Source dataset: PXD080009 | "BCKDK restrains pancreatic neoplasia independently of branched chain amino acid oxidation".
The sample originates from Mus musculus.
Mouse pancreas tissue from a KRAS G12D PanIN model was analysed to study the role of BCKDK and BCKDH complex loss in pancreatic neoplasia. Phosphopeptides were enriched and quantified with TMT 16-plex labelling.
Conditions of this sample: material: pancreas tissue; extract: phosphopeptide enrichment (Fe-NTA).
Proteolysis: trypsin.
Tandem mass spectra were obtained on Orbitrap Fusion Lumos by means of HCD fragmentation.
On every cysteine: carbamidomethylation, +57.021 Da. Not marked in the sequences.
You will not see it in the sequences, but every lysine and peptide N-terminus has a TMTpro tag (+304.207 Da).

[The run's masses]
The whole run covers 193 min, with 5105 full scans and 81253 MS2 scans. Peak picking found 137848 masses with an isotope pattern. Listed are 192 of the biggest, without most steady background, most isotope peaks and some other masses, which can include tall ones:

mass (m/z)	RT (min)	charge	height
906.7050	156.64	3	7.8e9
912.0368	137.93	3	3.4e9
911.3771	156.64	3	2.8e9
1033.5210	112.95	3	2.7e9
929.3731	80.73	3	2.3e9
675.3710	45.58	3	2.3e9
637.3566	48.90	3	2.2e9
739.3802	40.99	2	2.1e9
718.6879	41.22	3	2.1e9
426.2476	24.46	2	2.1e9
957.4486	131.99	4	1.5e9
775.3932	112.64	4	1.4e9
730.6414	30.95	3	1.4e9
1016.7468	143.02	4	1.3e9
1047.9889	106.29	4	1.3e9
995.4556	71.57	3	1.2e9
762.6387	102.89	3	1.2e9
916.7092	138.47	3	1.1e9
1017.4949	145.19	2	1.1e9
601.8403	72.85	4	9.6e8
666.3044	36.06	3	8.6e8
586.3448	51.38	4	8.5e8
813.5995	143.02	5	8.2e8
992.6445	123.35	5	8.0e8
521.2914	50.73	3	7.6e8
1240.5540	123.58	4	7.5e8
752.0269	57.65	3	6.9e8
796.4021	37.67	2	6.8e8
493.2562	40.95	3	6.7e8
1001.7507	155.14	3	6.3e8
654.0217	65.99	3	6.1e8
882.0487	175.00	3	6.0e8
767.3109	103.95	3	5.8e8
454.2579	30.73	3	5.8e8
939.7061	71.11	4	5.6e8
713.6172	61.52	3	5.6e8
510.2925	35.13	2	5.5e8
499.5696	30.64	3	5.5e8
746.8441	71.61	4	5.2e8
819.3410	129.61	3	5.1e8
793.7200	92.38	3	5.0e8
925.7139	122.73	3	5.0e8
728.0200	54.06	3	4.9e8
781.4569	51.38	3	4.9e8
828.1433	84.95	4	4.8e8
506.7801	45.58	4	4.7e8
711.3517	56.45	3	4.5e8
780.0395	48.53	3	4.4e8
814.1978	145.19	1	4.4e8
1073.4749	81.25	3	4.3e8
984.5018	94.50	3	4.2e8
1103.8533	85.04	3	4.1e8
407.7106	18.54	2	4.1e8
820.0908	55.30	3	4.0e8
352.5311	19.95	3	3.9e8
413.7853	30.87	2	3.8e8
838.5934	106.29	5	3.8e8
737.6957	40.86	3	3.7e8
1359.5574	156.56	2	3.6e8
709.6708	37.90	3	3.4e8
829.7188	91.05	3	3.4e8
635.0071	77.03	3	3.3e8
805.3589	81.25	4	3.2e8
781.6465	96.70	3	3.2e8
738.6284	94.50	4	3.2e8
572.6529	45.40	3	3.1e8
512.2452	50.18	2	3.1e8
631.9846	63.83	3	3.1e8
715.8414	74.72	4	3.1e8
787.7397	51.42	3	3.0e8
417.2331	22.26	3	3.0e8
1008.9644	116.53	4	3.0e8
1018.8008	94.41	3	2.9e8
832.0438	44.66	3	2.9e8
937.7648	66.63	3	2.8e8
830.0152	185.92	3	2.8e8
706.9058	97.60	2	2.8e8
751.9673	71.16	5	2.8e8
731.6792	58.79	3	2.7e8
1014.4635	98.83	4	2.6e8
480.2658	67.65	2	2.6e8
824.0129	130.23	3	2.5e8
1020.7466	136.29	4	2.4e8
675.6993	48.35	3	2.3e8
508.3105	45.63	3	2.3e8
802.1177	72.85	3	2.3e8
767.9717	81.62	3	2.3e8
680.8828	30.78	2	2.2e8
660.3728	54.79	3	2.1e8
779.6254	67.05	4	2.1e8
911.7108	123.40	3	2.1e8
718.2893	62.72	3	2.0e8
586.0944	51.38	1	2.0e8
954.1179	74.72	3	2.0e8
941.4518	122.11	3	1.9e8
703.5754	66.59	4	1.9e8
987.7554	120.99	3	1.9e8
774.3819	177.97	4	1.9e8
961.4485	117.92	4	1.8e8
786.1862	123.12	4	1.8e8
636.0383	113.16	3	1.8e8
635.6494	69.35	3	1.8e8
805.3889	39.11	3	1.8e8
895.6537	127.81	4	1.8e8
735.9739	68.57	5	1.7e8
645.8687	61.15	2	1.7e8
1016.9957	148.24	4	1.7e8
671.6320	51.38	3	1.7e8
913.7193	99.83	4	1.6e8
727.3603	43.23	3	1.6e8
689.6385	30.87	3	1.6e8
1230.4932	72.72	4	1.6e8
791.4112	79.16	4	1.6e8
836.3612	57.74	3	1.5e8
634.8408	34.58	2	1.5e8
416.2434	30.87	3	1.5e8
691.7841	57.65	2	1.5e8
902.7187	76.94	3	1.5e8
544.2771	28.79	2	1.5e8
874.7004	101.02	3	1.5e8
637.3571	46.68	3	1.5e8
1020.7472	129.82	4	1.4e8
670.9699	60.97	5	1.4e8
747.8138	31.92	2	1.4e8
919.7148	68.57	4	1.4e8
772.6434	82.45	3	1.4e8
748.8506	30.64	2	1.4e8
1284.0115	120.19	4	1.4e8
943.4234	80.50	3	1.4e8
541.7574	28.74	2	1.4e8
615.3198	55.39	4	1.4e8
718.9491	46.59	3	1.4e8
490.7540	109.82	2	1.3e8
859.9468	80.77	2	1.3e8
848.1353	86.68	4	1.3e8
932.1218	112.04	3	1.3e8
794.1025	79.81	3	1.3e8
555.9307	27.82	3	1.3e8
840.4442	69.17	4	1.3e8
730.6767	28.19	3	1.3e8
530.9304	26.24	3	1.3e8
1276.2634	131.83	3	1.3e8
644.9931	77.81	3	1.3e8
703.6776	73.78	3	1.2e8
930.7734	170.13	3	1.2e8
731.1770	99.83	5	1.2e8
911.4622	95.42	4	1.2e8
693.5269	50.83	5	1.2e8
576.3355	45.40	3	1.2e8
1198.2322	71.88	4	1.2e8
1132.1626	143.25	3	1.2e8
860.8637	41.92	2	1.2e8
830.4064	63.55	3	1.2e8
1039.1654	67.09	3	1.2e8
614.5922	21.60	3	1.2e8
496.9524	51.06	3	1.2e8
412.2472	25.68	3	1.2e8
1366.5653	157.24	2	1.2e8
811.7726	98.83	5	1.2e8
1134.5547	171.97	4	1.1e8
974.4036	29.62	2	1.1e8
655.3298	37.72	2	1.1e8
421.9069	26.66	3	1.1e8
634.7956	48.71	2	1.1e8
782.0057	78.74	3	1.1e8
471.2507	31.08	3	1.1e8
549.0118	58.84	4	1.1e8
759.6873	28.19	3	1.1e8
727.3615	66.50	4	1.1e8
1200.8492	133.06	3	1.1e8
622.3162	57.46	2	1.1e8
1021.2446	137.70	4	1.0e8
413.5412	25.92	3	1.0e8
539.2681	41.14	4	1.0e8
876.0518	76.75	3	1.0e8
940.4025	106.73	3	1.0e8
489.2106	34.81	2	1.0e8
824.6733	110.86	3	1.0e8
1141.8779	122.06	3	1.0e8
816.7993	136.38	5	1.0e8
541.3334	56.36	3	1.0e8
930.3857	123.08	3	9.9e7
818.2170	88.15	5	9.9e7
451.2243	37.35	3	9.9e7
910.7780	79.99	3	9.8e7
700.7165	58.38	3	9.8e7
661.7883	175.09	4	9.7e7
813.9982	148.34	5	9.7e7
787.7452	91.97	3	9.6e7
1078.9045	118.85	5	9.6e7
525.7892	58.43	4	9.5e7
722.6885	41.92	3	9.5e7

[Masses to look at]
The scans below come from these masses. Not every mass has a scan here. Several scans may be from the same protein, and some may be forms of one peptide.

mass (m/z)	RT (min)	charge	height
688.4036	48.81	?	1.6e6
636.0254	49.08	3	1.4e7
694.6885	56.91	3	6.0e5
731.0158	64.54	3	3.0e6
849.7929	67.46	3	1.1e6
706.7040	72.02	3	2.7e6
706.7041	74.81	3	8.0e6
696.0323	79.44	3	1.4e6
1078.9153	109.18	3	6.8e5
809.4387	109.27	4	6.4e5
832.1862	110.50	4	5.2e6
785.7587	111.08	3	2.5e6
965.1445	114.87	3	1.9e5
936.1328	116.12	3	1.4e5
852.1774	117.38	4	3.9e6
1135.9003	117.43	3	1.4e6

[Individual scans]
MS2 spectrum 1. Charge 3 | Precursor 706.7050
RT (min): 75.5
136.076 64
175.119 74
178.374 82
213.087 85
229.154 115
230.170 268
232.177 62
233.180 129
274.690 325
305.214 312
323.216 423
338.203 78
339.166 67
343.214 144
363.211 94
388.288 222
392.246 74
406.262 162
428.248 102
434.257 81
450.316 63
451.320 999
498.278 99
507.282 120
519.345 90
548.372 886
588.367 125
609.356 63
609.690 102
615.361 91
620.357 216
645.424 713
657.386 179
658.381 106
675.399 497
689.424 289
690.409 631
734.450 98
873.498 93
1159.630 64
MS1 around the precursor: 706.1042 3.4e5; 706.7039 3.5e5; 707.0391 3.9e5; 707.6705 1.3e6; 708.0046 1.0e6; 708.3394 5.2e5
Fragment assignments: {"y1": 451.32, "y2": 548.37, "y2 2+": 274.69, "y3": 645.42, "y3 2+": 323.22, "b1": 406.26, "b2": 519.35, "b3-H3PO4": 588.37, "b4-H3PO4": 675.40, "b6-H3PO4": 873.50, "whole tag": 305.21}
Peptide candidates:
  TLS[+79.9663]SPTGTETNPPK	tentative
  TLSS[+79.9663]PTGTETNPPK	tentative
These differ only in where the modification sits.
From: Cordon-bleu protein-like 1 (Cobll1, Q3UMF0)

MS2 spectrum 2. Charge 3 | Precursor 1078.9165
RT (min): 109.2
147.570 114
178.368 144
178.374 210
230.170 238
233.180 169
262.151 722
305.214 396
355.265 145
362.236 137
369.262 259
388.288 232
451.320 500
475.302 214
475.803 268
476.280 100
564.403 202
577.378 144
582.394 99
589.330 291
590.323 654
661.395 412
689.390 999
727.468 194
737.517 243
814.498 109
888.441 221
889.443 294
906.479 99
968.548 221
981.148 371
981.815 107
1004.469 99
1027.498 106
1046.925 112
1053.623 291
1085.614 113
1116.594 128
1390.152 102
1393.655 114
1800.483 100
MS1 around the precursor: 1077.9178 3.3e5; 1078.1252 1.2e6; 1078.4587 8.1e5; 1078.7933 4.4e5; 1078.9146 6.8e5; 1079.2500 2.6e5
Fragment assignments: {"y1": 451.32, "y2": 564.40, "y3": 727.47, "y4": 814.50, "y7": 1053.62, "b1": 362.24, "b2": 476.28, "b3": 590.32, "b4": 689.39, "b7-H3PO4": 968.55, "a4": 661.40, "whole tag": 305.21}
Peptide candidates:
  GNNVPLS[+79.9663]PVDGSNKNPAASYLK	fairly confident
From: Cordon-bleu protein-like 1 (Cobll1, Q3UMF0)

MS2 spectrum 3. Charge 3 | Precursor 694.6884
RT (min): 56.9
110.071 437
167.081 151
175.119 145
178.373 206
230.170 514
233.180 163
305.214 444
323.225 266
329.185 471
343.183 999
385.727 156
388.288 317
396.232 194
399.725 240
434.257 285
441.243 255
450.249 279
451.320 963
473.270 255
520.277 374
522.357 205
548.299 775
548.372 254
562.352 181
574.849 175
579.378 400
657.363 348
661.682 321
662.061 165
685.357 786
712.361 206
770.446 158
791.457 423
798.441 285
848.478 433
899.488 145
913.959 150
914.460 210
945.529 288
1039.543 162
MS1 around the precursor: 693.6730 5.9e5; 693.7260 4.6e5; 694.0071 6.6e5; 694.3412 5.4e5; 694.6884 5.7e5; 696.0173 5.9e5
Fragment assignments: {"y1": 451.32, "y2": 579.38, "y4": 791.46, "y4 2+": 396.23, "y5": 848.48, "y6": 945.53, "y6 2+": 473.27, "b1": 434.26, "b2": 548.30, "b3": 685.36, "b3 2+": 343.18, "b4": 798.44, "b4 2+": 399.73, "b5": 899.49, "b5 2+": 450.25, "y2-NH3": 562.35, "b5-H2O 2+": 441.24, "b7-H3PO4": 1039.54, "b7-H3PO4 2+": 520.28, "a3": 657.36, "a4": 770.45, "Imm-H": 110.07, "whole tag": 305.21}
Peptide candidates:
  ENHLTAS[+79.9663]PGPDQK	fairly confident
From: Cordon-bleu protein-like 1 (Cobll1, Q3UMF0)

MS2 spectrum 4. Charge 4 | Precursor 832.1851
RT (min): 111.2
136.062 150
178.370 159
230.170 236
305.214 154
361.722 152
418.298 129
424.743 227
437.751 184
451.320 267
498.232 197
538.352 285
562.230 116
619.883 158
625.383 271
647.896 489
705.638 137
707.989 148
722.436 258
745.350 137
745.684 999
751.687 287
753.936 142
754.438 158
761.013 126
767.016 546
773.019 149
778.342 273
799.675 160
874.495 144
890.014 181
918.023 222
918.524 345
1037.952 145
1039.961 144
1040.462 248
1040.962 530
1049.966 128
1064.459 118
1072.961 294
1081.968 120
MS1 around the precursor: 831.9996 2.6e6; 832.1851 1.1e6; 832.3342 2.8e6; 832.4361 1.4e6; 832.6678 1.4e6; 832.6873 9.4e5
Fragment assignments: {"y1": 451.32, "y2": 538.35, "y3": 625.38, "y4": 722.44, "y4 2+": 361.72, "b1": 418.30, "b6 2+": 647.90, "b8 2+": 753.94, "b12 2+": 918.02, "whole tag": 305.21, "b8 2+ isotope": 754.44, "b12 2+ isotope": 918.52}
Peptide candidates:
  ITVEKDPDSALGISDGETS[+79.9663]PSSK	leaning
  ITVEKDPDSALGISDGET[+79.9663]SPSSK	doubtful
  ITVEKDPDSALGIS[+79.9663]DGETSPSSK	doubtful
These differ only in where the modification sits.
From: Cordon-bleu protein-like 1 (Cobll1, Q3UMF0)

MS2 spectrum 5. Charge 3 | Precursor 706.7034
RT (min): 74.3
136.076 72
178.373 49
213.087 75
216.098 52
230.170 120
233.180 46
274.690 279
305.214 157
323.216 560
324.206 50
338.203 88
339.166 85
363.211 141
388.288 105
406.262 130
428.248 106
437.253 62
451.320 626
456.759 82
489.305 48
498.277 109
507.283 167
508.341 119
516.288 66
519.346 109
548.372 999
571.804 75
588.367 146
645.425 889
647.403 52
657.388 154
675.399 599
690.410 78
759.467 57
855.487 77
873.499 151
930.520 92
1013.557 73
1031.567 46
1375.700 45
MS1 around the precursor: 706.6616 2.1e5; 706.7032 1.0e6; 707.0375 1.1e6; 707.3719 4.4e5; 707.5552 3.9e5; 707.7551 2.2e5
Fragment assignments: {"y1": 451.32, "y2": 548.37, "y2 2+": 274.69, "y3": 645.43, "y3 2+": 323.22, "y4": 759.47, "b1": 406.26, "b2": 519.35, "b3-H3PO4": 588.37, "b4-H3PO4": 675.40, "b6-H3PO4": 873.50, "b7-H3PO4": 930.52, "b8-H3PO4": 1031.57, "b11-H3PO4": 1375.70, "int(TN)": 216.10, "whole tag": 305.21}
Peptide candidates:
  TLS[+79.9663]SPTGTETNPPK	tentative
  TLSS[+79.9663]PTGTETNPPK	tentative
These differ only in where the modification sits.
From: Cordon-bleu protein-like 1 (Cobll1, Q3UMF0)

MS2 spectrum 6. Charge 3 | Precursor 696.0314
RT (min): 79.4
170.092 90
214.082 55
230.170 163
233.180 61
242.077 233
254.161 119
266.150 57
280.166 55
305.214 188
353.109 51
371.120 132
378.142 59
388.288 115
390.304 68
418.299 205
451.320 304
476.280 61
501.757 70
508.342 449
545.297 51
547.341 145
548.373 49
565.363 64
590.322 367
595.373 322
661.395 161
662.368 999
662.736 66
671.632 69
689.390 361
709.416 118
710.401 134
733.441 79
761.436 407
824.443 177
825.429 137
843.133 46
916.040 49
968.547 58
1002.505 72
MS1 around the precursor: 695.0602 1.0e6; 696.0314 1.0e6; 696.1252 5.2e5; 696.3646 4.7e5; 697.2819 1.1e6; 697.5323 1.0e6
Compared with scan 2, this peptide measures about 1148.66 Da lighter. Recurring here: scan 2's b2, b3, b4 and y1.
Fragment assignments: {"y1": 451.32, "y2": 565.36, "y4": 709.42, "y5": 824.44, "b2": 476.28, "b3": 590.32, "b4": 689.39, "y8-H3PO4 2+": 545.30, "b7-H3PO4": 968.55, "a4": 661.40, "int(PLS[+79.9663])": 378.14, "whole tag": 305.21}
Peptide candidates:
  GNNVPLS[+79.9663]PVDGSNK	confident
From: Cordon-bleu protein-like 1 (Cobll1, Q3UMF0)

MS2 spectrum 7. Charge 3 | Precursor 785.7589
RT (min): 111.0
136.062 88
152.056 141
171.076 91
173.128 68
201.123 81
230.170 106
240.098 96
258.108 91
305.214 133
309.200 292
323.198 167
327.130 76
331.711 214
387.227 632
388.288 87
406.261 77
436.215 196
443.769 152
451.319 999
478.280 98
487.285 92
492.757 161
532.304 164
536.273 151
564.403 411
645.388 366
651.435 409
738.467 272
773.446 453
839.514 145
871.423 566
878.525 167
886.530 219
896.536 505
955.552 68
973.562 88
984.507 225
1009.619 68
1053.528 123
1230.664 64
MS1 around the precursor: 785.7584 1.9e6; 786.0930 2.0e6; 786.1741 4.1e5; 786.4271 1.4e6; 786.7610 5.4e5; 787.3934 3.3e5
Fragment assignments: {"y1": 451.32, "y2": 564.40, "y3": 651.44, "y4": 738.47, "y5": 839.51, "y6": 896.54, "y7": 1009.62, "b1": 406.26, "b5": 871.42, "b6": 984.51, "y6-H2O": 878.53, "b3-H3PO4": 532.30, "b4-H3PO4": 645.39, "b5-H3PO4": 773.45, "b6-H3PO4": 886.53, "b7-H3PO4": 973.56, "b7-H2O": 1053.53, "int(LS-CO)": 173.13, "int(LS)": 201.12, "whole tag": 305.21}
Peptide candidates:
  TGS[+79.9663]LQLSSTSIGTSSLK	fairly confident
From: Cordon-bleu protein-like 1 (Cobll1, Q3UMF0)

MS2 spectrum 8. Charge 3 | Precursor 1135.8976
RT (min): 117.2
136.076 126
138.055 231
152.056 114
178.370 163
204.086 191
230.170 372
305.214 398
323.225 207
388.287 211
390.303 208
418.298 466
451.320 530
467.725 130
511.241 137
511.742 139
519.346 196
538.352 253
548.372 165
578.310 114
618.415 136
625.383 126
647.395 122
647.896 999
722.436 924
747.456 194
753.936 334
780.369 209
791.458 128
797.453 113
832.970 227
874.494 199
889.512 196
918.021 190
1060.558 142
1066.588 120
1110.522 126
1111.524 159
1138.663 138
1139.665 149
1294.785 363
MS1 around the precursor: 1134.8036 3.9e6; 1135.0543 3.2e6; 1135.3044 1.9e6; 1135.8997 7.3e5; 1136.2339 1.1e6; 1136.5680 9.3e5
Fragment assignments: {"y1": 451.32, "y2": 538.35, "y3": 625.38, "y4": 722.44, "b1": 418.30, "b2": 519.35, "b3": 618.42, "b4": 747.46, "b6": 1294.79, "b6 2+": 647.90, "b8 2+": 753.94, "b9 2+": 797.45, "b10 2+": 832.97, "b11 2+": 889.51, "b12 2+": 918.02, "y5-H3PO4": 791.46, "b15-H3PO4 2+": 1066.59, "a1": 390.30, "whole tag": 305.21}
Peptide candidates:
  ITVEKDPDSALGIS[+79.9663]DGETS[+79.9663]PSSK	fairly confident
  ITVEKDPDSALGISDGET[+79.9663]S[+79.9663]PSSK	doubtful
These differ only in where the modification sits.
From: Cordon-bleu protein-like 1 (Cobll1, Q3UMF0)

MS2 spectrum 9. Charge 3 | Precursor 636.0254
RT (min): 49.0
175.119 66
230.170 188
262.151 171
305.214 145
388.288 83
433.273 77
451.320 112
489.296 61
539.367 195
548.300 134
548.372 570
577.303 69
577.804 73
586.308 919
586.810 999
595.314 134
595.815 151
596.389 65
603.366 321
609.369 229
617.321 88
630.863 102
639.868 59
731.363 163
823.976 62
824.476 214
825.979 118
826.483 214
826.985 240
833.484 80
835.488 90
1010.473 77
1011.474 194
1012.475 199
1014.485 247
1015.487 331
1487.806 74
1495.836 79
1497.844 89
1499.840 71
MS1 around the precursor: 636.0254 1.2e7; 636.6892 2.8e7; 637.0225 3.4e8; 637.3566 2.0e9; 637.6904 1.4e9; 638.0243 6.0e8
Fragment assignments: {"y1": 451.32, "y2": 548.37, "y4 2+": 539.37, "y5 2+": 596.39, "b1": 433.27, "b2": 548.30, "b3-H3PO4": 617.32, "b4-H3PO4": 731.36, "b6-H3PO4 2+": 630.86, "p-H3PO4 3+": 603.37, "whole tag": 305.21}
Peptide candidates:
  QDS[+79.9663]NPKPK	confident
From: Cordon-bleu protein-like 1 (Cobll1, Q3UMF0)

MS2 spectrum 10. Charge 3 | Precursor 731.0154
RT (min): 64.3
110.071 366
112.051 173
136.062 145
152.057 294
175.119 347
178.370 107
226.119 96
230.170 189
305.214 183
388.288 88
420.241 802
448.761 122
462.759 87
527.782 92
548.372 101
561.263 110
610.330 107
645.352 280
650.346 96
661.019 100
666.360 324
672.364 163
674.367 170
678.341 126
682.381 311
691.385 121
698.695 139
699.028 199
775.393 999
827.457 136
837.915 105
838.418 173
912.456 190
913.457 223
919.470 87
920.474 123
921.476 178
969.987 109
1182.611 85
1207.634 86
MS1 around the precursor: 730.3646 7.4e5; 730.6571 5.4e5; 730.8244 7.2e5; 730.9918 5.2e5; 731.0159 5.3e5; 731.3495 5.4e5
Fragment assignments: {"y1": 175.12, "y6": 678.34, "y7": 775.39, "y8": 912.46, "b1": 420.24, "b3": 645.35, "b5-H3PO4": 827.46, "int(PQ)": 226.12, "Imm-H": 110.07, "whole tag": 305.21}
Peptide candidates:
  DPQLS[+79.9663]PEQHPSSLSER	fairly confident
From: Cordon-bleu protein-like 1 (Cobll1, Q3UMF0)

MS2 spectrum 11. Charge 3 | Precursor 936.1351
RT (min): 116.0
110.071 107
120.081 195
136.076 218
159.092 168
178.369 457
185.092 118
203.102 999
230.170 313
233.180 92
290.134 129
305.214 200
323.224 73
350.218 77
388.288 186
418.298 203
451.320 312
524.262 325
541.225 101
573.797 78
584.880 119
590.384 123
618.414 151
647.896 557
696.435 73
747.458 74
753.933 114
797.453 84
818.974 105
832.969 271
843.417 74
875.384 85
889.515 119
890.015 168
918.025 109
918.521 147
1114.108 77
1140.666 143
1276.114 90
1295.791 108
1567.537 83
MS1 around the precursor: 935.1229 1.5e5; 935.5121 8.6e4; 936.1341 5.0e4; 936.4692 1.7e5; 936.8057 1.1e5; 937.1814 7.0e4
Against scan 8, this peptide measures about 599.29 Da lighter. Shared peaks include that scan's b3, b4, b6 2+, b8 2+, b9 2+, b10 2+, b11 2+ and b12 2+.
Fragment assignments: {"y2": 203.10, "y3": 290.13, "b1": 418.30, "b3": 618.41, "b4": 747.46, "b5 2+": 590.38, "b6 2+": 647.90, "b8 2+": 753.93, "b9 2+": 797.45, "b10 2+": 832.97, "b11 2+": 889.52, "b12 2+": 918.03, "y2-H2O": 185.09, "whole tag": 305.21, "b11 2+ isotope": 890.02, "b12 2+ isotope": 918.52}
Peptide candidates:
  ITVEKDPDSALGIS[+79.9663]DGETSPS	tentative
  ITVEKDPDSALGISDGETS[+79.9663]PS	doubtful
  ITVEKDPDSALGISDGET[+79.9663]SPS	doubtful
These differ only in where the modification sits.
From: Cordon-bleu protein-like 1 (Cobll1, Q3UMF0)

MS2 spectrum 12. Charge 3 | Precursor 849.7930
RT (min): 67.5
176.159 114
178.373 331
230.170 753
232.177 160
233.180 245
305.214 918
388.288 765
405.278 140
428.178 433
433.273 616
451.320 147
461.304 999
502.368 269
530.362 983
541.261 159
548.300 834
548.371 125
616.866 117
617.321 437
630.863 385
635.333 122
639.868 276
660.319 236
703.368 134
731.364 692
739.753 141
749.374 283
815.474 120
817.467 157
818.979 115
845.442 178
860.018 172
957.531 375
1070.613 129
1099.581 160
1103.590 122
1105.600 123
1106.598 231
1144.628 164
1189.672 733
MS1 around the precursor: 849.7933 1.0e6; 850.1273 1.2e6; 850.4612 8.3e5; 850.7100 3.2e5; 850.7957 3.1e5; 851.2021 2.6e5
Against scan 9, the neutral mass is about 641.30 Da heavier. Shared peaks include scan 9's b1 and b2. Shifted by that mass, divided by the ion's charge: scan 9's y2 to 1189.67 (y8 here), y4 2+ to 860.02 (y10 2+ here).
Fragment assignments: {"y6": 660.32, "y8": 1189.67, "y10 2+": 860.02, "b1": 433.27, "b2": 548.30, "b3-H3PO4": 617.32, "b4-H3PO4": 731.36, "b6-H3PO4 2+": 630.86, "a1": 405.28, "int(PSNE)": 428.18, "int(PSNEI)": 541.26, "int(PKPSNE)": 957.53, "whole tag": 305.21}
Peptide candidates:
  QDS[+79.9663]NPKPKPSNEIT	leaning
From: Cordon-bleu protein-like 1 (Cobll1, Q3UMF0), if the peptide is right

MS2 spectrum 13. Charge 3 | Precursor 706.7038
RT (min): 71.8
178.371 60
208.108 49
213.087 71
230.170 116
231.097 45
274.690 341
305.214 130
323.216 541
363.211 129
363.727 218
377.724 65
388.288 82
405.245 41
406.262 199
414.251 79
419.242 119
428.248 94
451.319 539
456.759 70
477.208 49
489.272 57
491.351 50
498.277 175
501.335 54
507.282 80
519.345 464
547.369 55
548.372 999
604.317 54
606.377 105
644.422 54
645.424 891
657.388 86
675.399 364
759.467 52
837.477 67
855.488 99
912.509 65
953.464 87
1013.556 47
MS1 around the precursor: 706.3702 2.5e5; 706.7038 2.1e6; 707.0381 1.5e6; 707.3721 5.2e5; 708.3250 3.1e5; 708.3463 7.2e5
Fragment assignments: {"y1": 451.32, "y2": 548.37, "y2 2+": 274.69, "y3": 645.42, "y3 2+": 323.22, "y4": 759.47, "b1": 406.26, "b2": 519.35, "b3": 606.38, "b2-H2O": 501.34, "b4-H3PO4": 675.40, "b6-H2O": 953.46, "a2": 491.35, "int(TE-H2O)": 213.09, "int(TE)": 231.10, "whole tag": 305.21}
Peptide candidates:
  TLSS[+79.9663]PTGTETNPPK	confident
From: Cordon-bleu protein-like 1 (Cobll1, Q3UMF0)

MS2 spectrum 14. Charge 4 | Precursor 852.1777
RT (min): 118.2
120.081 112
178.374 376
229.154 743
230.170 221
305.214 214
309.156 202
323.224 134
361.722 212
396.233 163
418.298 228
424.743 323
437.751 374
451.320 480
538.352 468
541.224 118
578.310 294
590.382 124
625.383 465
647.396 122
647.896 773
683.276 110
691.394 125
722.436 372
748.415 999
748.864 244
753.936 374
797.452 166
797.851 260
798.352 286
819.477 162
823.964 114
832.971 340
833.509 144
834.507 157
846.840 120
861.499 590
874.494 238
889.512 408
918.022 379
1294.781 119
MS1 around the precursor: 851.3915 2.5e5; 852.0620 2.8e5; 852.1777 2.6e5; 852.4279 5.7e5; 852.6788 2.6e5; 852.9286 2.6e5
The same neutral mass as scan 8, in a different charge state. A modification may sit on another residue here, which would move the fragments between the two sites. Recurring here: that scan's b9 2+, b10 2+, b11 2+, b12 2+, y1, y2, y3 and y4.
Fragment assignments: {"y1": 451.32, "y2": 538.35, "y3": 625.38, "y4": 722.44, "y4 2+": 361.72, "b1": 418.30, "b5 2+": 590.38, "b6": 1294.78, "b6 2+": 647.90, "b8 2+": 753.94, "b9 2+": 797.45, "b10 2+": 832.97, "b11 2+": 889.51, "b12 2+": 918.02, "y5-H3PO4 2+": 396.23, "b10-H2O 2+": 823.96, "whole tag": 305.21}
Peptide candidates:
  ITVEKDPDSALGISDGET[+79.9663]S[+79.9663]PSSK	tentative
  ITVEKDPDSALGIS[+79.9663]DGETS[+79.9663]PSSK	doubtful
These differ only in where the modification sits.
From: Cordon-bleu protein-like 1 (Cobll1, Q3UMF0)

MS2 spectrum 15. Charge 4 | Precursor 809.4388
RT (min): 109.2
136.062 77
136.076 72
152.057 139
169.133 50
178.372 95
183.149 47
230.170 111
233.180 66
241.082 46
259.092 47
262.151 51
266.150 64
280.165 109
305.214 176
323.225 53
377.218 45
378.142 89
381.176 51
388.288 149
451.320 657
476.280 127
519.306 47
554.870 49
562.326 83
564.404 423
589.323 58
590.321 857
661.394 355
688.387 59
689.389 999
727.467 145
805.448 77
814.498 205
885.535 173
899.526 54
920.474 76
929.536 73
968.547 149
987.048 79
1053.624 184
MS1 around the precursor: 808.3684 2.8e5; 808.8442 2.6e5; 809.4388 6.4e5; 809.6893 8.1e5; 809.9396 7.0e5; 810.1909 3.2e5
Same neutral mass as scan 2, in a different charge state and at about the same time. The peaks in common include that scan's b2, b3, b4, y1, y2, y3, y4 and y7.
Fragment assignments: {"y1": 451.32, "y2": 564.40, "y3": 727.47, "y4": 814.50, "y5": 885.54, "y7": 1053.62, "y12 2+": 929.54, "y13 2+": 987.05, "b2": 476.28, "b3": 590.32, "b4": 689.39, "b6": 899.53, "b7-H3PO4": 968.55, "a3": 562.33, "a4": 661.39, "int(PLS[+79.9663])": 378.14, "Imm-Y": 136.08, "whole tag": 305.21}
Peptide candidates:
  GNNVPLS[+79.9663]PVDGSNKNPAASYLK	confident
From: Cordon-bleu protein-like 1 (Cobll1, Q3UMF0)

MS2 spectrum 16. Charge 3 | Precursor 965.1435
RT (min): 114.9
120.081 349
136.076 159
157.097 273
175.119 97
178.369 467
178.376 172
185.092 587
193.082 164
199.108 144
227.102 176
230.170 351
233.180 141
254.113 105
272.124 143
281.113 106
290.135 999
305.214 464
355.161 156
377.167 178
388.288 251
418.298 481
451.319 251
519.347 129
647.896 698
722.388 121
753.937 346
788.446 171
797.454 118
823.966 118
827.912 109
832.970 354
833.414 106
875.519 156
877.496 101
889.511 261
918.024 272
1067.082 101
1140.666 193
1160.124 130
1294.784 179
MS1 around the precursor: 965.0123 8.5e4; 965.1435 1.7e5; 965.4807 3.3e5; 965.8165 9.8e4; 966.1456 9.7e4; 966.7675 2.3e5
Relative to scan 8, this peptide measures about 512.26 Da lighter. Shared peaks include scan 8's b2, b6, b6 2+, b8 2+, b9 2+, b10 2+, b11 2+ and b12 2+.
Fragment assignments: {"y2": 193.08, "y3": 290.14, "y4": 377.17, "b1": 418.30, "b2": 519.35, "b6": 1294.78, "b6 2+": 647.90, "b8 2+": 753.94, "b9 2+": 797.45, "b10 2+": 832.97, "b11 2+": 889.51, "b12 2+": 918.02, "y3-H2O": 272.12, "b9-H2O 2+": 788.45, "b10-H2O 2+": 823.97, "int(SP-CO)": 157.10, "int(SP)": 185.09, "whole tag": 305.21}
Peptide candidates:
  ITVEKDPDSALGIS[+79.9663]DGETSPSS	tentative
  ITVEKDPDSALGISDGETS[+79.9663]PSS	doubtful
  ITVEKDPDSALGISDGET[+79.9663]SPSS	doubtful
These differ only in where the modification sits.
From: Cordon-bleu protein-like 1 (Cobll1, Q3UMF0)

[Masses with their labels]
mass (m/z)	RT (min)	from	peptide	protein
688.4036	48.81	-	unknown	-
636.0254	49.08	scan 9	QDS[+79.9663]NPKPK	Cobll1
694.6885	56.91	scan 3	ENHLTAS[+79.9663]PGPDQK	Cobll1
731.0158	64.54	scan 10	DPQLS[+79.9663]PEQHPSSLSER	Cobll1
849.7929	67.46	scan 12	QDS[+79.9663]NPKPKPSNEIT (uncertain)	Cobll1, if the peptide is right
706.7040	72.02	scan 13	TLSS[+79.9663]PTGTETNPPK	Cobll1
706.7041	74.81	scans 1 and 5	TLS[+79.9663]SPTGTETNPPK (site uncertain)	Cobll1
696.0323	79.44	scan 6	GNNVPLS[+79.9663]PVDGSNK	Cobll1
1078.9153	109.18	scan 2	GNNVPLS[+79.9663]PVDGSNKNPAASYLK	Cobll1
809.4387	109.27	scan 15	GNNVPLS[+79.9663]PVDGSNKNPAASYLK	Cobll1
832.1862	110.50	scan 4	ITVEKDPDSALGISDGETS[+79.9663]PSSK (site uncertain)	Cobll1
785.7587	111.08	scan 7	TGS[+79.9663]LQLSSTSIGTSSLK	Cobll1
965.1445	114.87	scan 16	ITVEKDPDSALGIS[+79.9663]DGETSPSS (site uncertain)	Cobll1
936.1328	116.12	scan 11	ITVEKDPDSALGIS[+79.9663]DGETSPS (site uncertain)	Cobll1
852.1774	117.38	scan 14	ITVEKDPDSALGISDGET[+79.9663]S[+79.9663]PSSK (site uncertain)	Cobll1
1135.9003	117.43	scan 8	ITVEKDPDSALGIS[+79.9663]DGETS[+79.9663]PSSK (site uncertain)	Cobll1

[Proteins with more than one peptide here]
- Scans 1, 2, 3, 4, 5, 6, 7, 8, 9, 10, 11, 13, 14, 15 and 16: 10 peptides of Cordon-bleu protein-like 1 (Cobll1, Q3UMF0). These scans cover residues 382-398, 533-555, 660-672, 764-785, 792-799, 894-907 and 989-1004 of its 1273 residues. Scan 12 may belong here too.